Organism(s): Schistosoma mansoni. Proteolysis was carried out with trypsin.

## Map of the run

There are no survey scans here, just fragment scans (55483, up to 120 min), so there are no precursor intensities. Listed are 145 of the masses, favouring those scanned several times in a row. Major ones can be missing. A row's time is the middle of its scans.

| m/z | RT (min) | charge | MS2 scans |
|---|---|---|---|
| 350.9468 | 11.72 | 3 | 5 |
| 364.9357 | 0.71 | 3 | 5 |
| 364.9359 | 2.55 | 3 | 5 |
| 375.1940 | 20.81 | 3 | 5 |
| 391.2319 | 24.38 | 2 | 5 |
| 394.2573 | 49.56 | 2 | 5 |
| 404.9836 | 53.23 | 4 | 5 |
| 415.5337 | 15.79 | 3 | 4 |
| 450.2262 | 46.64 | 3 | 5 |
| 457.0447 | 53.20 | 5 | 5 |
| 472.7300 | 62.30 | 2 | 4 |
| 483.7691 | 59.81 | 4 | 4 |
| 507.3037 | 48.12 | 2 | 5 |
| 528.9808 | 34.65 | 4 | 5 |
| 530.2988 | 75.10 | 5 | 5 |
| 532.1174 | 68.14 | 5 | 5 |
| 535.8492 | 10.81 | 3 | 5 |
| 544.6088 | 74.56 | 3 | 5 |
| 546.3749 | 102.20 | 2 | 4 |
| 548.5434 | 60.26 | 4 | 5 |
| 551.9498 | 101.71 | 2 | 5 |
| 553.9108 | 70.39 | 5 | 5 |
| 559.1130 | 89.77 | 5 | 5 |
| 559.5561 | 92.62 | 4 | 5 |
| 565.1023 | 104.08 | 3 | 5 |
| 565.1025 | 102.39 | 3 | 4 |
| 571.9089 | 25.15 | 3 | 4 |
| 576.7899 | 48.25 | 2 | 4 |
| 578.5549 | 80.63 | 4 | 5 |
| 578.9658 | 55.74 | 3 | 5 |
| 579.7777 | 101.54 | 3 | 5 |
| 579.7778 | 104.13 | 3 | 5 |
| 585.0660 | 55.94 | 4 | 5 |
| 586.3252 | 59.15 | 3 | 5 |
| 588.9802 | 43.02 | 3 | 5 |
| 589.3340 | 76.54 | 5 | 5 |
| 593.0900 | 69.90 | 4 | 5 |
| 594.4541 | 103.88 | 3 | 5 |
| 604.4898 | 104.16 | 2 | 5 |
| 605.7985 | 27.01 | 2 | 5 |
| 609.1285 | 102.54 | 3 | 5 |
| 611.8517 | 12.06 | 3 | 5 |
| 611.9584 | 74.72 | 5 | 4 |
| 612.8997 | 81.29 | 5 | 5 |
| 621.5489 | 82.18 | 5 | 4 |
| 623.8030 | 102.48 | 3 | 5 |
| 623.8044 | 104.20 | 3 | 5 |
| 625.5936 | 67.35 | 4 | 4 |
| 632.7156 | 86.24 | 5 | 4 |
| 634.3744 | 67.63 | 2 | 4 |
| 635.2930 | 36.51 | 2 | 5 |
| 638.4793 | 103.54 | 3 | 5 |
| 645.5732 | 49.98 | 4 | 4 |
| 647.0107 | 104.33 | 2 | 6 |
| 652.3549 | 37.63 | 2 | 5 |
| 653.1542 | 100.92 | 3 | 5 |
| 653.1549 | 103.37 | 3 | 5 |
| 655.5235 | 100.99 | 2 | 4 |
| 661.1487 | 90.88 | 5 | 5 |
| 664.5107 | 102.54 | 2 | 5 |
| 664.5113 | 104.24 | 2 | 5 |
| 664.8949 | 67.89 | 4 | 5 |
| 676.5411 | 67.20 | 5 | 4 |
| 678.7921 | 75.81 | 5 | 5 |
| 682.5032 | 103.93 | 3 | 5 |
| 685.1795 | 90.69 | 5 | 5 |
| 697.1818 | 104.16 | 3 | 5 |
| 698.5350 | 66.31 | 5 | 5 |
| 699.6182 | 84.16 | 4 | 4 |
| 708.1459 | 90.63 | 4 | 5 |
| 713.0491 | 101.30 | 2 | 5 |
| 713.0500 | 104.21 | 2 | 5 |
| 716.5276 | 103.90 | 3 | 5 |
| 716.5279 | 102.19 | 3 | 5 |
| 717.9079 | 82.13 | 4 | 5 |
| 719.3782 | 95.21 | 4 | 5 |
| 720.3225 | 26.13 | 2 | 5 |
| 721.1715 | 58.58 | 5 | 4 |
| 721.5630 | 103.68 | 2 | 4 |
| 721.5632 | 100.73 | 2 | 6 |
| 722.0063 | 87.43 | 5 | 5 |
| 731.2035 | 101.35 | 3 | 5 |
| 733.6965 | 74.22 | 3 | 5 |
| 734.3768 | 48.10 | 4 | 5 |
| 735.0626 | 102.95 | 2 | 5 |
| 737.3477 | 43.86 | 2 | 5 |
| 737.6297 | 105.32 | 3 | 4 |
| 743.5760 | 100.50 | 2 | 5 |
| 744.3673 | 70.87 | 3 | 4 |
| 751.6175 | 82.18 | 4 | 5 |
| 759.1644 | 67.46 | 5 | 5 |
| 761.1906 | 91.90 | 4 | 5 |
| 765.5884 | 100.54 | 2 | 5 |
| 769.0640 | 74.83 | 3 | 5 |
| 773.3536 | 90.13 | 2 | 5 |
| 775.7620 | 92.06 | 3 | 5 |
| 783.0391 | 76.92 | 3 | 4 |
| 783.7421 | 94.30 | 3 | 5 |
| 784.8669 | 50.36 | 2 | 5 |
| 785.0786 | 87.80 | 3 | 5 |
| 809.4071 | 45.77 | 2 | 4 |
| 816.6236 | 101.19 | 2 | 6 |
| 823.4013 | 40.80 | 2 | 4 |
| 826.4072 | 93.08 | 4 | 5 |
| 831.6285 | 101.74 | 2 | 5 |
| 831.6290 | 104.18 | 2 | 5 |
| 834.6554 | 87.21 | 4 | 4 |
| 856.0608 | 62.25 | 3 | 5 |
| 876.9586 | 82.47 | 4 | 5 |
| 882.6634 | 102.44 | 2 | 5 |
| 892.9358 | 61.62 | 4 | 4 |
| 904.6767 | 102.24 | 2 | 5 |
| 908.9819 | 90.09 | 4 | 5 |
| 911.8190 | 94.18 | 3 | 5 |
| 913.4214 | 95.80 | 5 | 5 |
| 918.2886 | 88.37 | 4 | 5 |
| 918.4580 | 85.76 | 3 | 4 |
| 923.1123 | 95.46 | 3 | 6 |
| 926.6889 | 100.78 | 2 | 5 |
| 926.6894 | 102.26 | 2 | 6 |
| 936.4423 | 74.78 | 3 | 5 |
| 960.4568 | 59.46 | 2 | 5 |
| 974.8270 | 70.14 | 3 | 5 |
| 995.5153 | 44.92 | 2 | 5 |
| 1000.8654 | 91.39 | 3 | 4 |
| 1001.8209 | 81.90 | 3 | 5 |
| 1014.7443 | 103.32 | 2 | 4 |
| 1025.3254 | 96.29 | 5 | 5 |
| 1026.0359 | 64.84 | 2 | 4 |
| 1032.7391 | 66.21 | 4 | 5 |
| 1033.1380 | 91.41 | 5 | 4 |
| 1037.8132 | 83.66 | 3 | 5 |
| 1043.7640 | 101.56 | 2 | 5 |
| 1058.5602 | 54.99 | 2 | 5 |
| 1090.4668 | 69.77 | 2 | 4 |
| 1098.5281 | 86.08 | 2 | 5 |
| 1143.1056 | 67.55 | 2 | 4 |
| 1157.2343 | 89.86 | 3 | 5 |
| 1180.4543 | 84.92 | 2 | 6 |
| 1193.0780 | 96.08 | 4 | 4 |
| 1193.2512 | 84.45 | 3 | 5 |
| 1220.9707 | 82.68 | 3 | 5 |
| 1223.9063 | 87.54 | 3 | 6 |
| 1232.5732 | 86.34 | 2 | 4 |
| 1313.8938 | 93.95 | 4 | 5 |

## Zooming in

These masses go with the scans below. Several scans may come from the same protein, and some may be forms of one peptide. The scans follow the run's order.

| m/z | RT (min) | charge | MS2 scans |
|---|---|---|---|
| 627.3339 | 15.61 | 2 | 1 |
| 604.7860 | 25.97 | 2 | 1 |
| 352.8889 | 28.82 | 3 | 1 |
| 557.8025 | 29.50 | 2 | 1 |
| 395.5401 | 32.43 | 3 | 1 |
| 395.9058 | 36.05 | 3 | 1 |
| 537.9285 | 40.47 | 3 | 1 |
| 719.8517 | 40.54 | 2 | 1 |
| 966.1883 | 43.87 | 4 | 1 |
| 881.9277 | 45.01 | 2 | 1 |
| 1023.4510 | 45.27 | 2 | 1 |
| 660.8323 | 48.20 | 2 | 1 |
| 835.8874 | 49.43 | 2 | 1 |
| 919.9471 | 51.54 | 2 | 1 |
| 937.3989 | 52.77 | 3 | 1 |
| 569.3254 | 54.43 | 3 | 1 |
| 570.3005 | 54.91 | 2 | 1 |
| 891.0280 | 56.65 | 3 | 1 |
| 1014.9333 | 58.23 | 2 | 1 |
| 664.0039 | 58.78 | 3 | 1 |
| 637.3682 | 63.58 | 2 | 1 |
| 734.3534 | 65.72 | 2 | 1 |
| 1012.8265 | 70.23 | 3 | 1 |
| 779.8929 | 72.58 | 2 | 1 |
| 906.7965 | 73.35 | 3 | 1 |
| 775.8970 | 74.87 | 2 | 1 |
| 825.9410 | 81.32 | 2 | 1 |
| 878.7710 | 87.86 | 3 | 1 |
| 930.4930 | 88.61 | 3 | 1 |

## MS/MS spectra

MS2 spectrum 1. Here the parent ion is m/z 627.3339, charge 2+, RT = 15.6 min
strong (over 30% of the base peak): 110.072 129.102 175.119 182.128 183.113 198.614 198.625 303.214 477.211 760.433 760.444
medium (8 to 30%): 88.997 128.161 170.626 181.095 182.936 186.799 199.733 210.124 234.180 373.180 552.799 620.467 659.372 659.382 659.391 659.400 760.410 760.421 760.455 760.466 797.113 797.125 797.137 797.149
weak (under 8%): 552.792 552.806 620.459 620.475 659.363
Best candidate: no peptide assigned

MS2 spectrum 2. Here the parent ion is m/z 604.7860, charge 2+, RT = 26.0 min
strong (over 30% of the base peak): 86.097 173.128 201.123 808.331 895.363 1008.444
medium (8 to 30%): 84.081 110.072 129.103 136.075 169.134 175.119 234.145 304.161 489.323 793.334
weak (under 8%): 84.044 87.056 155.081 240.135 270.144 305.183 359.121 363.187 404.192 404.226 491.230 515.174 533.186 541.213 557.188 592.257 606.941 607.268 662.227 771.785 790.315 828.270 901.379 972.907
Best candidate: SLISSENDEKS
Match probability: 0.99
Source protein: Bcl2-associated athanogene, putative (G4LUU3)
Matched peaks:
Imm-E-H2O	84.04
Imm-K-NH3	84.08
Imm-L/I	86.10
Imm-N	87.06
a2+	173.13
b2+	201.12
y2+	234.15
internal END	359.12
y3+	363.19
y5+	592.26
y7-H2O+	790.32
y7+	808.33
y8+	895.36
y9+	1008.44

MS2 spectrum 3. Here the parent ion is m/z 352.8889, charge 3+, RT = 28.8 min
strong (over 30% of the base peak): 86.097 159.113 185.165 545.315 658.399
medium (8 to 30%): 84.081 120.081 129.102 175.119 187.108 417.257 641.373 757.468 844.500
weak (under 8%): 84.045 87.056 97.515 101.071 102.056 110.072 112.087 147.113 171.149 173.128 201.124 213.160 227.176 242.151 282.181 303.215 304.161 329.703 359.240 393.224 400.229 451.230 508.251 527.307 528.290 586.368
Best candidate: VLSVLQNKR
Match probability: 0.99
Source protein: Alanine--tRNA ligase (G4VNT2)
Matched peaks:
Imm-Q-NH3	84.05
Imm-K-NH3	84.08
Imm-L/I	86.10
Imm-N	87.06
Imm-Q	101.07
Imm-R-NH3	112.09
internal SV-CO	159.11
internal LS-CO	173.13
y1+	175.12
a2+	185.17
internal SV	187.11
internal LS	201.12
b2+	213.16
internal LQ	242.15
b3-H2O+	282.18
y2+	303.22
y5++	329.70
y3-NH3+	400.23
y3+	417.26
y4-H2O+	527.31
y4-NH3+	528.29
y4+	545.32
y5-NH3+	641.37
y5+	658.40
y6+	757.47
y7+	844.50

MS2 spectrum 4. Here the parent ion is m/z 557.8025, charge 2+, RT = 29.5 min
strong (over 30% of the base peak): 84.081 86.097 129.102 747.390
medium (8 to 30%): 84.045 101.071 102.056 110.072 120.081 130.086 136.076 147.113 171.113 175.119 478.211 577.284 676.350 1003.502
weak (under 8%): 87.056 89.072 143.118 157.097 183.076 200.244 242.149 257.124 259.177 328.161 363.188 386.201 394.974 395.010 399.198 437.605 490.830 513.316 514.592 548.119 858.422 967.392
Best candidate: no peptide assigned
A peptide near this m/z would explain some peaks: IGAQAVVDSEK (2+), giving y1+ 147.11, b2+ 171.11, b3+ 242.15, y3+ 363.19, y4+ 478.21, y5+ 577.28, y6+ 676.35, y7+ 747.39, y10+ 1003.50

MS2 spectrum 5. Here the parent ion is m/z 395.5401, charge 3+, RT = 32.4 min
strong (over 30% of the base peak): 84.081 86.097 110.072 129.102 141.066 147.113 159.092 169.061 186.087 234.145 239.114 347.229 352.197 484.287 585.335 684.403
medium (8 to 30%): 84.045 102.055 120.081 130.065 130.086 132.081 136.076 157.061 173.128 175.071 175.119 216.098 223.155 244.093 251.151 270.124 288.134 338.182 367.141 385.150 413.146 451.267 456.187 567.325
Best candidate: ANEWVTHISK
Match probability: 0.99
Source protein: Alanine--tRNA ligase (G4VNT2)
Matched peaks:
Imm-E-H2O	84.05
Imm-K-NH3	84.08
Imm-L/I	86.10
Imm-E	102.06
Imm-H	110.07
y1-H2O+	129.10
y1-NH3+	130.09
y1+	147.11
Imm-W	159.09
b2-NH3+	169.06
b2+	186.09
internal NE-CO	216.10
internal HI-CO	223.16
y2+	234.15
internal TH	239.11
internal NE	244.09
internal HI	251.15
internal VTH	338.18
y3+	347.23
internal THI	352.20
internal VTHI	451.27
y4+	484.29
y5-H2O+	567.33
y5+	585.34
y6+	684.40

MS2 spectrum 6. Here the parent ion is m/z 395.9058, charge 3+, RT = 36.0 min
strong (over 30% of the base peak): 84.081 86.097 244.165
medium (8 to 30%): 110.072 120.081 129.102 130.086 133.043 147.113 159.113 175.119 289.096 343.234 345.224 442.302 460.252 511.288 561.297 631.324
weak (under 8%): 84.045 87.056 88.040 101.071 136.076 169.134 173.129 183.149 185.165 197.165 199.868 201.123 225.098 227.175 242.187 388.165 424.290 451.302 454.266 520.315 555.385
Best candidate: KLTVLC[Carbamidomethyl]QVPK
Match probability: 0.99
Source protein: Alanine--tRNA ligase (G4VNT2)
Matched peaks:
Imm-Q-NH3	84.05
Imm-K-NH3	84.08
Imm-L/I	86.10
Imm-Q	101.07
y1-H2O+	129.10
y1-NH3+	130.09
Imm-C(cam)	133.04
y1+	147.11
internal TV-CO	173.13
internal TV	201.12
b2+	242.19
y2+	244.17
internal C[Carbamidomethyl]Q	289.10
b3+	343.23
internal C[Carbamidomethyl]QV	388.17
b4-H2O+	424.29
b4+	442.30
y4-NH3+	454.27
b5+	555.39
y5+	631.32
Probably co-isolated: DGKPLLTDGIR (3+), giving y1+ 175.12, y3+ 345.22, y4+ 460.25, b5+ 511.29, y5+ 561.30

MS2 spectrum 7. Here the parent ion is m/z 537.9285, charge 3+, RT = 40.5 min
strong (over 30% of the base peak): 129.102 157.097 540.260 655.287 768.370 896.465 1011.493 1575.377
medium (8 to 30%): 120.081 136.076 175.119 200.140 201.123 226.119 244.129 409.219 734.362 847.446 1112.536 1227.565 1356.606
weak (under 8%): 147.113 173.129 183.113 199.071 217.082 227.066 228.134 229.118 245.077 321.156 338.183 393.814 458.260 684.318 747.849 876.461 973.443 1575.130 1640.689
Best candidate: VGVEDTDKIDMAYR
Match probability: 0.99
Source protein: Alanine--tRNA ligase (G4VNT2)
Matched peaks:
a2+	129.10
Imm-Y	136.08
b2+	157.10
y1+	175.12
internal DT-H2O	199.07
internal VE-CO	201.12
internal DT	217.08
internal ED-H2O	227.07
internal VE	229.12
internal DK	244.13
internal ED	245.08
y2-NH3+	321.16
y2+	338.18
y3+	409.22
internal TDKI	458.26
y4+	540.26
y5+	655.29
y13-H2O++	747.85
y6+	768.37
y7+	896.47
y8+	1011.49
y9+	1112.54
y10+	1227.57
y11+	1356.61

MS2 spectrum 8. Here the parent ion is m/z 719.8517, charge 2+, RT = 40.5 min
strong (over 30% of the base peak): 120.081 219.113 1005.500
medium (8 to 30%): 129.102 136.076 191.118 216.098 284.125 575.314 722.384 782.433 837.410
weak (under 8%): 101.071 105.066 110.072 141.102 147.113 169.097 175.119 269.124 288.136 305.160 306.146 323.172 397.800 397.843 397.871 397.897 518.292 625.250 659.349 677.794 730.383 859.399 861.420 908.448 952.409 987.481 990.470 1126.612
Best candidate: FASQPADFGGSNLK
Match probability: 0.99
Source protein: Cadherin domain-containing protein (A0A5K4EDH1)
Matched peaks:
Imm-Q	101.07
Imm-F	120.08
y1-H2O+	129.10
internal PA-CO	141.10
y1+	147.11
internal PA	169.10
a2+	191.12
internal SQ	216.10
b2+	219.11
internal PAD	284.13
b3-H2O+	288.14
b3+	306.15
y5+	518.29
y6+	575.31
y7+	722.38
y8+	837.41
y9+	908.45
y10+	1005.50
Probably co-isolated: VVSKEEAPTNLEMAQENLR (3+), giving y1+ 175.12, y5+ 659.35, y6+ 730.38, y7+ 861.42, y8+ 990.47

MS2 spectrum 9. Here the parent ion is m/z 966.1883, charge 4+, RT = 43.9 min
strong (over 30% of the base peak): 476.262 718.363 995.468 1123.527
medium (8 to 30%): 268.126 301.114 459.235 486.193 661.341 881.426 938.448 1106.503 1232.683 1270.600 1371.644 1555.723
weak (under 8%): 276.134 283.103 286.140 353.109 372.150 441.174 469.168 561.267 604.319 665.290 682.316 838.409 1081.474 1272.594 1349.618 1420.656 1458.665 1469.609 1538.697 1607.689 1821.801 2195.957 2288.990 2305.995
Best candidate: DGQANPVGVGSDHHTQYAAGESQPSTFQGGYGGQPGFR
Match probability: 0.90
Source protein: Calcium channel flower (A0A3Q0KIV7)
Matched peaks:
internal FQ	276.13
b3-H2O+	283.10
internal PST	286.14
b3+	301.11
b4+	372.15
y4-NH3+	459.24
b5-NH3+	469.17
y4+	476.26
b5+	486.19
internal PSTFQ	561.27
y5+	604.32
y6+	661.34
b7-NH3+	665.29
b7+	682.32
y7+	718.36
b9+	838.41
y8+	881.43
y9+	938.45
y10+	995.47
y11-NH3+	1106.50
y11+	1123.53
y12+	1270.60
y13+	1371.64
y14+	1458.67
y15-NH3+	1538.70
y15+	1555.72
b23-H2O+	2288.99

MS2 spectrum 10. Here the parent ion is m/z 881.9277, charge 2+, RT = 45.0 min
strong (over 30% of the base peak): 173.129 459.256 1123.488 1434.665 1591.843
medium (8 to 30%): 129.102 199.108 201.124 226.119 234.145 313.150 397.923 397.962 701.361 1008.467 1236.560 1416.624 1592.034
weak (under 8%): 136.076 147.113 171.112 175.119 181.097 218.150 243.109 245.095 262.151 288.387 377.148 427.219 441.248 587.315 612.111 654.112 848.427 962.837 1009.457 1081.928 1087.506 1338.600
Best candidate: SLQPTIDC[Carbamidomethyl]FNGAPQSK
Match probability: 0.99
Source protein: Bcl2-associated athanogene, putative (G4LUU3)
Matched peaks:
y1-H2O+	129.10
y1+	147.11
internal PT-CO	171.11
a2+	173.13
internal PT-H2O	181.10
internal PT	199.11
b2+	201.12
internal QP	226.12
y2+	234.15
internal NGA	243.11
internal PQS	313.15
internal PTID	427.22
y4-H2O+	441.25
y4+	459.26
y6+	587.32
y7+	701.36
y8+	848.43
y9+	1008.47
y10+	1123.49
y11+	1236.56
y13+	1434.67

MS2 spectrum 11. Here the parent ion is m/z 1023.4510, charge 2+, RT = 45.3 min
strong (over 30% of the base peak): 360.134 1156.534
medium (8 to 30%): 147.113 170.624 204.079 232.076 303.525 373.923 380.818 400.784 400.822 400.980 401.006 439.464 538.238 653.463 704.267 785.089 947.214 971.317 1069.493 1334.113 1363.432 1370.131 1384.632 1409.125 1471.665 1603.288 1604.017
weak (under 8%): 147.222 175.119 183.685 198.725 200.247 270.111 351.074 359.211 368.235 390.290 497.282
Best candidate: C[Carbamidomethyl]AQSQSDISAC[Carbamidomethyl]SGFSEALK
Match probability: 0.90
Source protein: CHCH domain-containing protein (G4VB03)
Matched peaks:
y1+	147.11
a2+	204.08
b2+	232.08
b3+	360.13
y10+	1069.49
y11+	1156.53
y13+	1384.63
y14+	1471.67

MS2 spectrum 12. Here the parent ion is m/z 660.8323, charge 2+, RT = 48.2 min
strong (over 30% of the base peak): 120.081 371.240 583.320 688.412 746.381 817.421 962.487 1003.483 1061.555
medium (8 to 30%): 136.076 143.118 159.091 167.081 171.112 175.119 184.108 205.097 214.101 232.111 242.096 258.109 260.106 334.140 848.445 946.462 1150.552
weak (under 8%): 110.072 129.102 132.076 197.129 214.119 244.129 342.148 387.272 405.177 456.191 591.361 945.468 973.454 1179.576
Best candidate: AVFGEAYPDPVR
Match probability: 0.99
Source protein: Alanine--tRNA ligase (G4VNT2)
Matched peaks:
Imm-F	120.08
Imm-Y	136.08
a2+	143.12
b2+	171.11
y1+	175.12
internal PV	197.13
internal FG	205.10
internal GEA	258.11
internal FGE	334.14
y3+	371.24
internal FGEA	405.18
y5+	583.32
y6+	746.38
y7+	817.42
y8+	946.46
y9+	1003.48
y10+	1150.55
Probably co-isolated: QMVNC[Carbamidomethyl]PGFLVR (2+), giving b2+ 260.11, y3+ 387.27, y5+ 591.36, y6+ 688.41, y7+ 848.45, y8+ 962.49, y9+ 1061.56

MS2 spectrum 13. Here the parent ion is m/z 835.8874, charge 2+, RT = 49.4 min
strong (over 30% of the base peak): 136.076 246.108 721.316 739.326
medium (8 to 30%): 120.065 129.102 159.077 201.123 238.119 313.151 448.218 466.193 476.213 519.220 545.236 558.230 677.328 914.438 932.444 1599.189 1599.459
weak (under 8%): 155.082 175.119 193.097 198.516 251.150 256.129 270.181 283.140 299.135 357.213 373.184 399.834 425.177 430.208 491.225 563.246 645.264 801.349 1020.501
Best candidate: GVISGPGSGGYPGTGYSGT
Match probability: 0.60
Source protein: Calcium channel flower (A0A3Q0KIV7), if the peptide is right
Matched peaks:
y1+	120.07
a2+	129.10
Imm-Y	136.08
internal GP	155.08
y2-H2O+	159.08
internal IS	201.12
internal PGT-H2O	238.12
y3-H2O+	246.11
internal PGT	256.13
b3+	270.18
internal SGPG	299.14
internal PGTG	313.15
b4+	357.21
y5-H2O+	466.19
internal PGTGY	476.21
internal PGSGGY	519.22
internal PGTGYS	563.25
y8-H2O+	721.32
y8+	739.33
b11-H2O+	914.44
b11+	932.44

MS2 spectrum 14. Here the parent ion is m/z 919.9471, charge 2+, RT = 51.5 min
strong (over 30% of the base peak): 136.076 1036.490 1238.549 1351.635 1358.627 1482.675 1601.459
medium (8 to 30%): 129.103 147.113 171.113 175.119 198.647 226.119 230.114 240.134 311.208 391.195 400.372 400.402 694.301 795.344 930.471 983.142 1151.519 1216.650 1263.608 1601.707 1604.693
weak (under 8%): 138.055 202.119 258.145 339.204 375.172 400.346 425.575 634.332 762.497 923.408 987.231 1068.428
Best candidate: IGSVMLSDIQTSTDSER
Match probability: 0.99
Source protein: Protein FAM91A1 (A0A3Q0KLM2)
Matched peaks:
b2+	171.11
y1+	175.12
internal QT-CO	202.12
internal QT	230.11
b3-H2O+	240.13
b3+	258.15
b4-H2O+	339.20
internal GSVM	375.17
y3+	391.20
y6+	694.30
y7+	795.34
y8+	923.41
y9+	1036.49
y10+	1151.52
y11+	1238.55
y12+	1351.64
y13+	1482.68

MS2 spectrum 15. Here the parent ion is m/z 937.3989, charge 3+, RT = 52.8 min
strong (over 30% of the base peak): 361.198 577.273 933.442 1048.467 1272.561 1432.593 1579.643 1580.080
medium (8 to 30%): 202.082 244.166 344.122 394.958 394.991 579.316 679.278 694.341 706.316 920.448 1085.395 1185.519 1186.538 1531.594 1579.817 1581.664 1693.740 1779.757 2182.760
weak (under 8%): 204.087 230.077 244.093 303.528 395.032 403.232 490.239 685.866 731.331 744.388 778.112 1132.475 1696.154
Best candidate: VSNNDENEESIFC[Carbamidomethyl]SHDNIESEWR
Match probability: 0.90
Source protein: Cadherin domain-containing protein (A0A5K4EDH1)
Matched peaks:
internal SN	202.08
internal ND	230.08
internal EN	244.09
internal NND	344.12
y2+	361.20
y3+	490.24
y4+	577.27
y5+	706.32
y7+	933.44
y8+	1048.47
y9+	1185.52
y10+	1272.56
y11+	1432.59
y12+	1579.64
y14+	1779.76

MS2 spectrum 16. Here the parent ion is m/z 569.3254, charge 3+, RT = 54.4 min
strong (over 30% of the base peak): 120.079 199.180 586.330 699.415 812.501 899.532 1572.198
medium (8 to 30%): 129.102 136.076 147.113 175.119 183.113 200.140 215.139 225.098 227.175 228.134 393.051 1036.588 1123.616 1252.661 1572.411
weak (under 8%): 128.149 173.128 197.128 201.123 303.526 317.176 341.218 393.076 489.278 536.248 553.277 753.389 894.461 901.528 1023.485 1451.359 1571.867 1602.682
Best candidate: ILNIESHSLLPNSLR
Match probability: 0.99
Source protein: Ras-associating domain-containing protein (A0A3Q0KLT4)
Matched peaks:
internal SL-CO	173.13
y1+	175.12
internal SL-H2O	183.11
a2+	199.18
internal LN-CO	200.14
internal SL	201.12
internal SH	225.10
b2+	227.18
internal LN	228.13
b3+	341.22
y4+	489.28
y5+	586.33
y6+	699.42
y7+	812.50
b8+	894.46
y8+	899.53
y9+	1036.59
y10+	1123.62
y11+	1252.66

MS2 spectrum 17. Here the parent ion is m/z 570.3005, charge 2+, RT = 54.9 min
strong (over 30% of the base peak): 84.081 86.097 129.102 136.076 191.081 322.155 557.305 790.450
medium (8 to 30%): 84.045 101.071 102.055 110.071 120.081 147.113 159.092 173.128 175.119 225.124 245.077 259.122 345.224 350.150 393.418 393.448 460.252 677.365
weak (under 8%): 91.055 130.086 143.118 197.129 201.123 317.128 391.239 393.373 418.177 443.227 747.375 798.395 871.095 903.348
Best candidate: YWITGQMLK
Match probability: 0.98
Source protein: Cadherin domain-containing protein (A0A5K4EDH1)
Matched peaks:
Imm-Q-NH3	84.05
Imm-K-NH3	84.08
Imm-L/I	86.10
Imm-Q	101.07
y1-H2O+	129.10
y1-NH3+	130.09
Imm-Y	136.08
y1+	147.11
Imm-W	159.09
internal GQM	317.13
a2+	322.16
b2+	350.15
y3+	391.24
internal TGQM	418.18
y6+	677.37
y7+	790.45

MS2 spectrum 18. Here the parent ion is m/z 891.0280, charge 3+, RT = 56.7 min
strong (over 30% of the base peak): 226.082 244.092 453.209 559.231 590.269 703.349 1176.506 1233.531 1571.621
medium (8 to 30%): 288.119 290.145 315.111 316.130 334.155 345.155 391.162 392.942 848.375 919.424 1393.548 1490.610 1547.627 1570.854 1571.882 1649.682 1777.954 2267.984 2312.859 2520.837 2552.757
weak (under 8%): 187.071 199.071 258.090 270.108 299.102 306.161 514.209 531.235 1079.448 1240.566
Best candidate: ENFWEMGETGPC[Carbamidomethyl]GPC[Carbamidomethyl]SEIHYDR
Match probability: 0.99
Source protein: Alanine--tRNA ligase (G4VNT2)
Matched peaks:
internal GE	187.07
b2-H2O+	226.08
b2+	244.09
internal PC[Carbamidomethyl]	258.09
internal GET-H2O	270.11
internal GET	288.12
y2+	290.15
internal FW-CO	306.16
internal GPC[Carbamidomethyl]	315.11
internal WE	316.13
internal FW	334.16
b3+	391.16
y3+	453.21
b4-H2O+	559.23
y4+	590.27
y5+	703.35
y7+	919.42
y8+	1079.45
y9+	1176.51
y10+	1233.53
y11+	1393.55
y12+	1490.61
y13+	1547.63

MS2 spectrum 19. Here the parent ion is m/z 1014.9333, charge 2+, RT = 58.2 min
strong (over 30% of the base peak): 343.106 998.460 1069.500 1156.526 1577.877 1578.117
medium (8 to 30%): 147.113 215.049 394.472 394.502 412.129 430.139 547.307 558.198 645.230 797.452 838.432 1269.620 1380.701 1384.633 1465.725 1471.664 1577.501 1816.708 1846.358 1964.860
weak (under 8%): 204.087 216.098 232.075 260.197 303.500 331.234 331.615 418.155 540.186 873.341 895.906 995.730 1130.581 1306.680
Relative to scan 11, the neutral mass is about 17.04 Da lighter. The peaks in common include that scan's y1+, y10+, y11+, y13+ and y14+. Moved by the same mass: that scan's b3+ to 343.11.
Best candidate: C[Pyro-carbamidomethyl]AQSQSDISAC[Carbamidomethyl]SGFSEALK
Match probability: 0.75
Source protein: CHCH domain-containing protein (G4VB03), if the peptide is right
Matched peaks:
y1+	147.11
b2+	215.05
internal QS	216.10
internal AC[Carbamidomethyl]	232.08
y2+	260.20
y3+	331.23
b3+	343.11
b4-H2O+	412.13
internal SQSD	418.16
b4+	430.14
b5-H2O+	540.19
y5+	547.31
b5+	558.20
b6+	645.23
y8+	838.43
b8+	873.34
y9+	998.46
y10+	1069.50
y11+	1156.53
y12+	1269.62
y13+	1384.63
y14+	1471.66

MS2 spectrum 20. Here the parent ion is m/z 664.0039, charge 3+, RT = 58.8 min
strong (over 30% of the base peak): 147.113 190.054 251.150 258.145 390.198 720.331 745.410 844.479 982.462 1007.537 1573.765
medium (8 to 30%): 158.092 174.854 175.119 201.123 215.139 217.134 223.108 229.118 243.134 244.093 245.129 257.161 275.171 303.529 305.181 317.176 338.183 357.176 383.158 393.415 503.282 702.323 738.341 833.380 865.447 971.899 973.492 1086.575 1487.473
Best candidate: IHSPESSPFYVELLDQK with an M+1 precursor
Match probability: 0.99
Source protein: Cadherin domain-containing protein (A0A5K4EDH1)
Matched peaks:
y1+	147.11
internal VE-CO	201.12
internal EL-CO	215.14
internal PF-CO	217.13
internal VE	229.12
internal EL	243.13
internal DQ	244.09
internal PF	245.13
b2+	251.15
y2-H2O+	257.16
y2-NH3+	258.15
y2+	275.17
b3+	338.18
internal LDQ	357.18
y3+	390.20
y4+	503.28
b7-H2O+	720.33
b7+	738.34
y6+	745.41
y7+	844.48
b9+	982.46
y8+	1007.54

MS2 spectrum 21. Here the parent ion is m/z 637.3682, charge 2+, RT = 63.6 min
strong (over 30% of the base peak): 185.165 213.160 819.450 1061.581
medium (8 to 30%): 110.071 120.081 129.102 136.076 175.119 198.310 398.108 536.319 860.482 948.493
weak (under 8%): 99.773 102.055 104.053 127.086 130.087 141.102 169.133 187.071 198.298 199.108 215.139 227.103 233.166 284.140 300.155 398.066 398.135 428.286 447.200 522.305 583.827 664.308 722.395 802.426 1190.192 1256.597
Best candidate: VILEPWYVVR
Match probability: 0.99
Source protein: Protein FAM91A1 (A0A3Q0KLM2)
Matched peaks:
Imm-E	102.06
Imm-Y	136.08
y1+	175.12
a2+	185.17
internal EP-CO	199.11
b2+	213.16
internal EP	227.10
internal PW	284.14
internal PWY	447.20
y4+	536.32
y5+	722.40
y6-NH3+	802.43
y6+	819.45
y7+	948.49
y8+	1061.58

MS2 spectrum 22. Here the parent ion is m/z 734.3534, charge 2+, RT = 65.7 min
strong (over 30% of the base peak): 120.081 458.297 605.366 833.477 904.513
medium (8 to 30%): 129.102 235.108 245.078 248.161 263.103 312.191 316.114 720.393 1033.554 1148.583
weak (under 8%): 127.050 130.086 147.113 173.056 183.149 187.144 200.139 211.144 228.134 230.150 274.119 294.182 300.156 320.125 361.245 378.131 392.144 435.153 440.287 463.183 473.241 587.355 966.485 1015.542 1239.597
Best candidate: GDFDEALDFPLTK
Match probability: 0.99
Source protein: Vacuolar protein sorting-associated protein 29 (A0A3Q0KFR8)
Matched peaks:
Imm-F	120.08
y1-H2O+	129.10
y1-NH3+	130.09
y1+	147.11
b2+	173.06
internal PL-CO	183.15
internal PL	211.14
y2-H2O+	230.15
internal DF-CO	235.11
internal DE	245.08
y2+	248.16
internal DF	263.10
internal PLT-H2O	294.18
internal ALD	300.16
internal PLT	312.19
internal DEA	316.11
b3+	320.13
y3+	361.25
internal DFD	378.13
internal FDE	392.14
b4+	435.15
y4-H2O+	440.29
y4+	458.30
internal FDEA	463.18
internal LDFP	473.24
y5-H2O+	587.36
y5+	605.37
y6+	720.39
y7+	833.48
y8+	904.51
y9-H2O+	1015.54
y9+	1033.55
y10+	1148.58

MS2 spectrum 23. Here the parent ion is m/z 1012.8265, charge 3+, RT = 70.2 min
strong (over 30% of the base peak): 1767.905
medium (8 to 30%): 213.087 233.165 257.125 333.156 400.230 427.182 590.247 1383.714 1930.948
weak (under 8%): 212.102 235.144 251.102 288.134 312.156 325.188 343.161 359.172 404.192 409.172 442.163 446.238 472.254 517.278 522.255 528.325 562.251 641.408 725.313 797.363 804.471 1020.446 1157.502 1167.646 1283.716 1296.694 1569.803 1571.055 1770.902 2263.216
Best candidate: GQFIAPDVDYYPTWSESYLYLKPQR
Match probability: 0.99
Source protein: Uncharacterized protein (G4M0C1)
Matched peaks:
internal PD	213.09
internal SY	251.10
internal TW	288.13
internal PDV	312.16
b3+	333.16
y3+	400.23
internal PDVD	427.18
internal DYY	442.16
b4+	446.24
b5+	517.28
y4+	528.33
internal PDVDY	590.25
y5+	641.41
y6+	804.47
y9+	1167.65
y10+	1296.69
y11+	1383.71
y12+	1569.80
y14+	1767.91

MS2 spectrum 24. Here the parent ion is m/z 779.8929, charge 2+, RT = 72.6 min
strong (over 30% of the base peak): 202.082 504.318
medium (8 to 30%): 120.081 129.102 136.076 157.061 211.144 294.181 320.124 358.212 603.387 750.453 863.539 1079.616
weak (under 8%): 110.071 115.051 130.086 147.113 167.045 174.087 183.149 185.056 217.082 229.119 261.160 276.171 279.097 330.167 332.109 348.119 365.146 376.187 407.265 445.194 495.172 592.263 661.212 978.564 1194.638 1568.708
Best candidate: SNYDTDLFVPLFK
Match probability: 0.99
Source protein: Alanine--tRNA ligase (G4VNT2)
Matched peaks:
Imm-F	120.08
y1-H2O+	129.10
y1-NH3+	130.09
Imm-Y	136.08
y1+	147.11
a2+	174.09
internal PL-CO	183.15
b2-NH3+	185.06
b2+	202.08
internal PL	211.14
internal DT	217.08
internal DL	229.12
internal LF	261.16
y2-H2O+	276.17
internal YD	279.10
y2+	294.18
internal TDL	330.17
internal DTD	332.11
b3-NH3+	348.12
internal PLF	358.21
b3+	365.15
internal DLF	376.19
y3+	407.27
internal DTDL	445.19
internal YDTD	495.17
y4+	504.32
y5+	603.39
y6+	750.45
y7+	863.54
y8+	978.56
y9+	1079.62
y10+	1194.64

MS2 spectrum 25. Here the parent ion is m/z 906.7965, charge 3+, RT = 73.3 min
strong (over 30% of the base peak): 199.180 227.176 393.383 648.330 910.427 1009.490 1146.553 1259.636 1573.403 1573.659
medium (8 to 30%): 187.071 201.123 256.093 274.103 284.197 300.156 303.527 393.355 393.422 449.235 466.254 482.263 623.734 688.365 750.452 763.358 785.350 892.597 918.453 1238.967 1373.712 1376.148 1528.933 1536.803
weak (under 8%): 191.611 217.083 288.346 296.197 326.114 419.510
Best candidate: LLGESLANSPSNYIIHVFDAQSNTK
Match probability: 0.90
Source protein: Alanine--tRNA ligase (G4VNT2)
Matched peaks:
internal GE	187.07
a2+	199.18
internal SL	201.12
internal ES	217.08
b2+	227.18
internal GES-H2O	256.09
internal GES	274.10
b3+	284.20
internal LGE	300.16
y4+	449.24
b5-H2O+	482.26
y6+	648.33
internal PSNYII	688.37
y7+	763.36
y8+	910.43
y9+	1009.49
y10+	1146.55
y11+	1259.64

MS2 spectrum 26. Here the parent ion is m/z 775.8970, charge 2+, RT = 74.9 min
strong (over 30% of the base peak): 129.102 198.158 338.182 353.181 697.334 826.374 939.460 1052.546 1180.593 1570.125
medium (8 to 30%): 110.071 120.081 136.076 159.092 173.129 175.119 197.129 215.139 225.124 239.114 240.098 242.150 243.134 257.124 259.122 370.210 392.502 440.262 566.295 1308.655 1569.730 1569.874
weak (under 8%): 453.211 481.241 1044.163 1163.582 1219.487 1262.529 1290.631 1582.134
Best candidate: EIQQLIEMLDYR
Match probability: 0.99
Source protein: Bcl2-associated athanogene, putative (G4LUU3)
Matched peaks:
Imm-Y	136.08
y1+	175.12
a2+	215.14
b2-H2O+	225.12
internal IQ	242.15
b2+	243.13
internal QQ	257.12
y2+	338.18
b3-H2O+	353.18
internal IQQ	370.21
y3+	453.21
b4-H2O+	481.24
y4+	566.30
y5+	697.33
y6+	826.37
y7+	939.46
y8+	1052.55
y9-NH3+	1163.58
y9+	1180.59
y10+	1308.66

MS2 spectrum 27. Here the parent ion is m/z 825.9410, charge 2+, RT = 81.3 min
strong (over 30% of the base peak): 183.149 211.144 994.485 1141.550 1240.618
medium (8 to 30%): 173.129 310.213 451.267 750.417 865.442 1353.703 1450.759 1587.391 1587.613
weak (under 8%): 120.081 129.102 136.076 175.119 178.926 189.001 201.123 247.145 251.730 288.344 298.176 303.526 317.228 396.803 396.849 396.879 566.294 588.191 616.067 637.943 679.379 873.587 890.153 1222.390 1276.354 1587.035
Best candidate: SIPIVFEDAIDYLR
Match probability: 0.99
Source protein: Rho GTPase-activating protein 68F (A0A5K4F9V7)
Matched peaks:
Imm-F	120.08
Imm-Y	136.08
a2+	173.13
y1+	175.12
internal IP-CO	183.15
b2+	201.12
internal IP	211.14
internal VF	247.15
b3+	298.18
internal PIV	310.21
y3+	451.27
y4+	566.29
y5+	679.38
y6+	750.42
y7+	865.44
y8+	994.49
y9+	1141.55
y10+	1240.62
y11+	1353.70
y12+	1450.76

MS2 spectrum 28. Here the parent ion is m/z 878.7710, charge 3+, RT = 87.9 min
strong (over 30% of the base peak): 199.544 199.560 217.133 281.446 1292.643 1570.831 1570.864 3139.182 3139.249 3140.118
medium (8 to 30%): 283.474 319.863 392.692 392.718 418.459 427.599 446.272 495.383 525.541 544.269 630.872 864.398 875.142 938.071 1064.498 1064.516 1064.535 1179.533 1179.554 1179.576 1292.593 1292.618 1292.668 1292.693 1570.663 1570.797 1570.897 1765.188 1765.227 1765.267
Best candidate: TPTSGNQLPFGELLDDFNELGTIR
Match probability: 0.60
Source protein: Lissencephaly type-1-like homology motif,domain-containing protein (G4VJE1), if the peptide is right
Matched peaks:
y7-H2O++	392.72
y4+	446.27
y9+	1064.54
y10+	1179.55
y11+	1292.64
b15+	1570.80

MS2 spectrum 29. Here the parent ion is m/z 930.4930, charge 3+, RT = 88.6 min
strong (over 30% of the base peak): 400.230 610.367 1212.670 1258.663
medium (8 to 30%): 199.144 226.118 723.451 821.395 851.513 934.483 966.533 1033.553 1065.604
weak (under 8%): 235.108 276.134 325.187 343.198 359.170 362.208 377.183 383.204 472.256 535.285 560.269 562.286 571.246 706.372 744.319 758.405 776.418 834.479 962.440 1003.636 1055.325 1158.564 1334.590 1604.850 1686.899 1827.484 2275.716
Best candidate: VVYAETLSELEETLFVDQLPIPQR
Match probability: 0.90
Source protein: Rho GTPase-activating protein 68F (A0A5K4F9V7)
Matched peaks:
b2+	199.14
internal PQ	226.12
internal YA	235.11
b3+	362.21
y3-NH3+	383.20
y3+	400.23
b5+	562.29
y5+	610.37
y6+	723.45
b7-H2O+	758.41
b7+	776.42
y7-NH3+	834.48
y7+	851.51
y8+	966.53
y9+	1065.60
y10+	1212.67

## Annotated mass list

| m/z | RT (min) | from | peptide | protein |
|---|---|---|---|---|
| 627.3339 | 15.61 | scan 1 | no label | - |
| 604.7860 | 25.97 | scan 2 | SLISSENDEKS | Bcl2-associated athanogene, putative (G4LUU3) |
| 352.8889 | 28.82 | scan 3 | VLSVLQNKR | Alanine--tRNA ligase (G4VNT2) |
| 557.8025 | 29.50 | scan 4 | no label | - |
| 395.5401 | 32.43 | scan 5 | ANEWVTHISK | Alanine--tRNA ligase (G4VNT2) |
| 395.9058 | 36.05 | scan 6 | KLTVLC[Carbamidomethyl]QVPK | Alanine--tRNA ligase (G4VNT2) |
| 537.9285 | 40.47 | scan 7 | VGVEDTDKIDMAYR | Alanine--tRNA ligase (G4VNT2) |
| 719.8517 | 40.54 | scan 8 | FASQPADFGGSNLK | Cadherin domain-containing protein (A0A5K4EDH1) |
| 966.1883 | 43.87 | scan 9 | DGQANPVGVGSDHHTQYAAGESQPSTFQGGYGGQPGFR | Calcium channel flower (A0A3Q0KIV7) |
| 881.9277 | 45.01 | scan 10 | SLQPTIDC[Carbamidomethyl]FNGAPQSK | Bcl2-associated athanogene, putative (G4LUU3) |
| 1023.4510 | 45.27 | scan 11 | C[Carbamidomethyl]AQSQSDISAC[Carbamidomethyl]SGFSEALK | CHCH domain-containing protein (G4VB03) |
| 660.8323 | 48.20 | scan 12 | AVFGEAYPDPVR | Alanine--tRNA ligase (G4VNT2) |
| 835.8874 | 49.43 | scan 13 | GVISGPGSGGYPGTGYSGT (uncertain) | Calcium channel flower (A0A3Q0KIV7), if the peptide is right |
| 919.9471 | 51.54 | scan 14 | IGSVMLSDIQTSTDSER | Protein FAM91A1 (A0A3Q0KLM2) |
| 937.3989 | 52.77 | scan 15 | VSNNDENEESIFC[Carbamidomethyl]SHDNIESEWR | Cadherin domain-containing protein (A0A5K4EDH1) |
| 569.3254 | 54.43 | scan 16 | ILNIESHSLLPNSLR | Ras-associating domain-containing protein (A0A3Q0KLT4) |
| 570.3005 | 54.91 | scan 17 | YWITGQMLK | Cadherin domain-containing protein (A0A5K4EDH1) |
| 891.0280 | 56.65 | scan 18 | ENFWEMGETGPC[Carbamidomethyl]GPC[Carbamidomethyl]SEIHYDR | Alanine--tRNA ligase (G4VNT2) |
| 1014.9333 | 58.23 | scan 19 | C[Pyro-carbamidomethyl]AQSQSDISAC[Carbamidomethyl]SGFSEALK (uncertain) | CHCH domain-containing protein (G4VB03), if the peptide is right |
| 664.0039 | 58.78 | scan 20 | IHSPESSPFYVELLDQK with an M+1 precursor | Cadherin domain-containing protein (A0A5K4EDH1) |
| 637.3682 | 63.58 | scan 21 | VILEPWYVVR | Protein FAM91A1 (A0A3Q0KLM2) |
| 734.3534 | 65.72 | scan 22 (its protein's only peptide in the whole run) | GDFDEALDFPLTK | Vacuolar protein sorting-associated protein 29 (A0A3Q0KFR8) (rests on one peptide) |
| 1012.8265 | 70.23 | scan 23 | GQFIAPDVDYYPTWSESYLYLKPQR | Uncharacterized protein (G4M0C1) |
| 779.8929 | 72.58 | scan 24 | SNYDTDLFVPLFK | Alanine--tRNA ligase (G4VNT2) |
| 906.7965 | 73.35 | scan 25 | LLGESLANSPSNYIIHVFDAQSNTK | Alanine--tRNA ligase (G4VNT2) |
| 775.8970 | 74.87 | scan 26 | EIQQLIEMLDYR | Bcl2-associated athanogene, putative (G4LUU3) |
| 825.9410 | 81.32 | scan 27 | SIPIVFEDAIDYLR | Rho GTPase-activating protein 68F (A0A5K4F9V7) |
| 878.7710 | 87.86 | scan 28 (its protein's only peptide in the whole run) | TPTSGNQLPFGELLDDFNELGTIR (uncertain) | Lissencephaly type-1-like homology motif,domain-containing protein (G4VJE1), if the peptide is right (rests on one peptide) |
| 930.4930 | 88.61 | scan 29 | VVYAETLSELEETLFVDQLPIPQR | Rho GTPase-activating protein 68F (A0A5K4F9V7) |

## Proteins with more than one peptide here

- Scans 2, 10 and 26: 3 peptides of Bcl2-associated athanogene, putative (G4LUU3). These scans cover residues 81-96 and 133-155 of its 155 residues.
- Scans 3, 5, 6, 7, 12, 18, 24 and 25: 8 peptides of Alanine--tRNA ligase (G4VNT2). These scans cover residues 173-194, 247-268, 283-296, 686-697, 859-883, 912-921 and 930-939 of its 980 residues.
- Scans 8, 15, 17 and 20: 4 peptides of Cadherin domain-containing protein (A0A5K4EDH1). These scans cover residues 65-81, 407-429, 1016-1029 and 1134-1142 of its 1169 residues.
- Scans 14 and 21: 2 peptides of Protein FAM91A1 (A0A3Q0KLM2). These scans cover residues 169-195 of its 815 residues.
- Scans 27 and 29: 2 peptides of Rho GTPase-activating protein 68F (A0A5K4F9V7). These scans cover residues 270-293 and 370-383 of its 545 residues.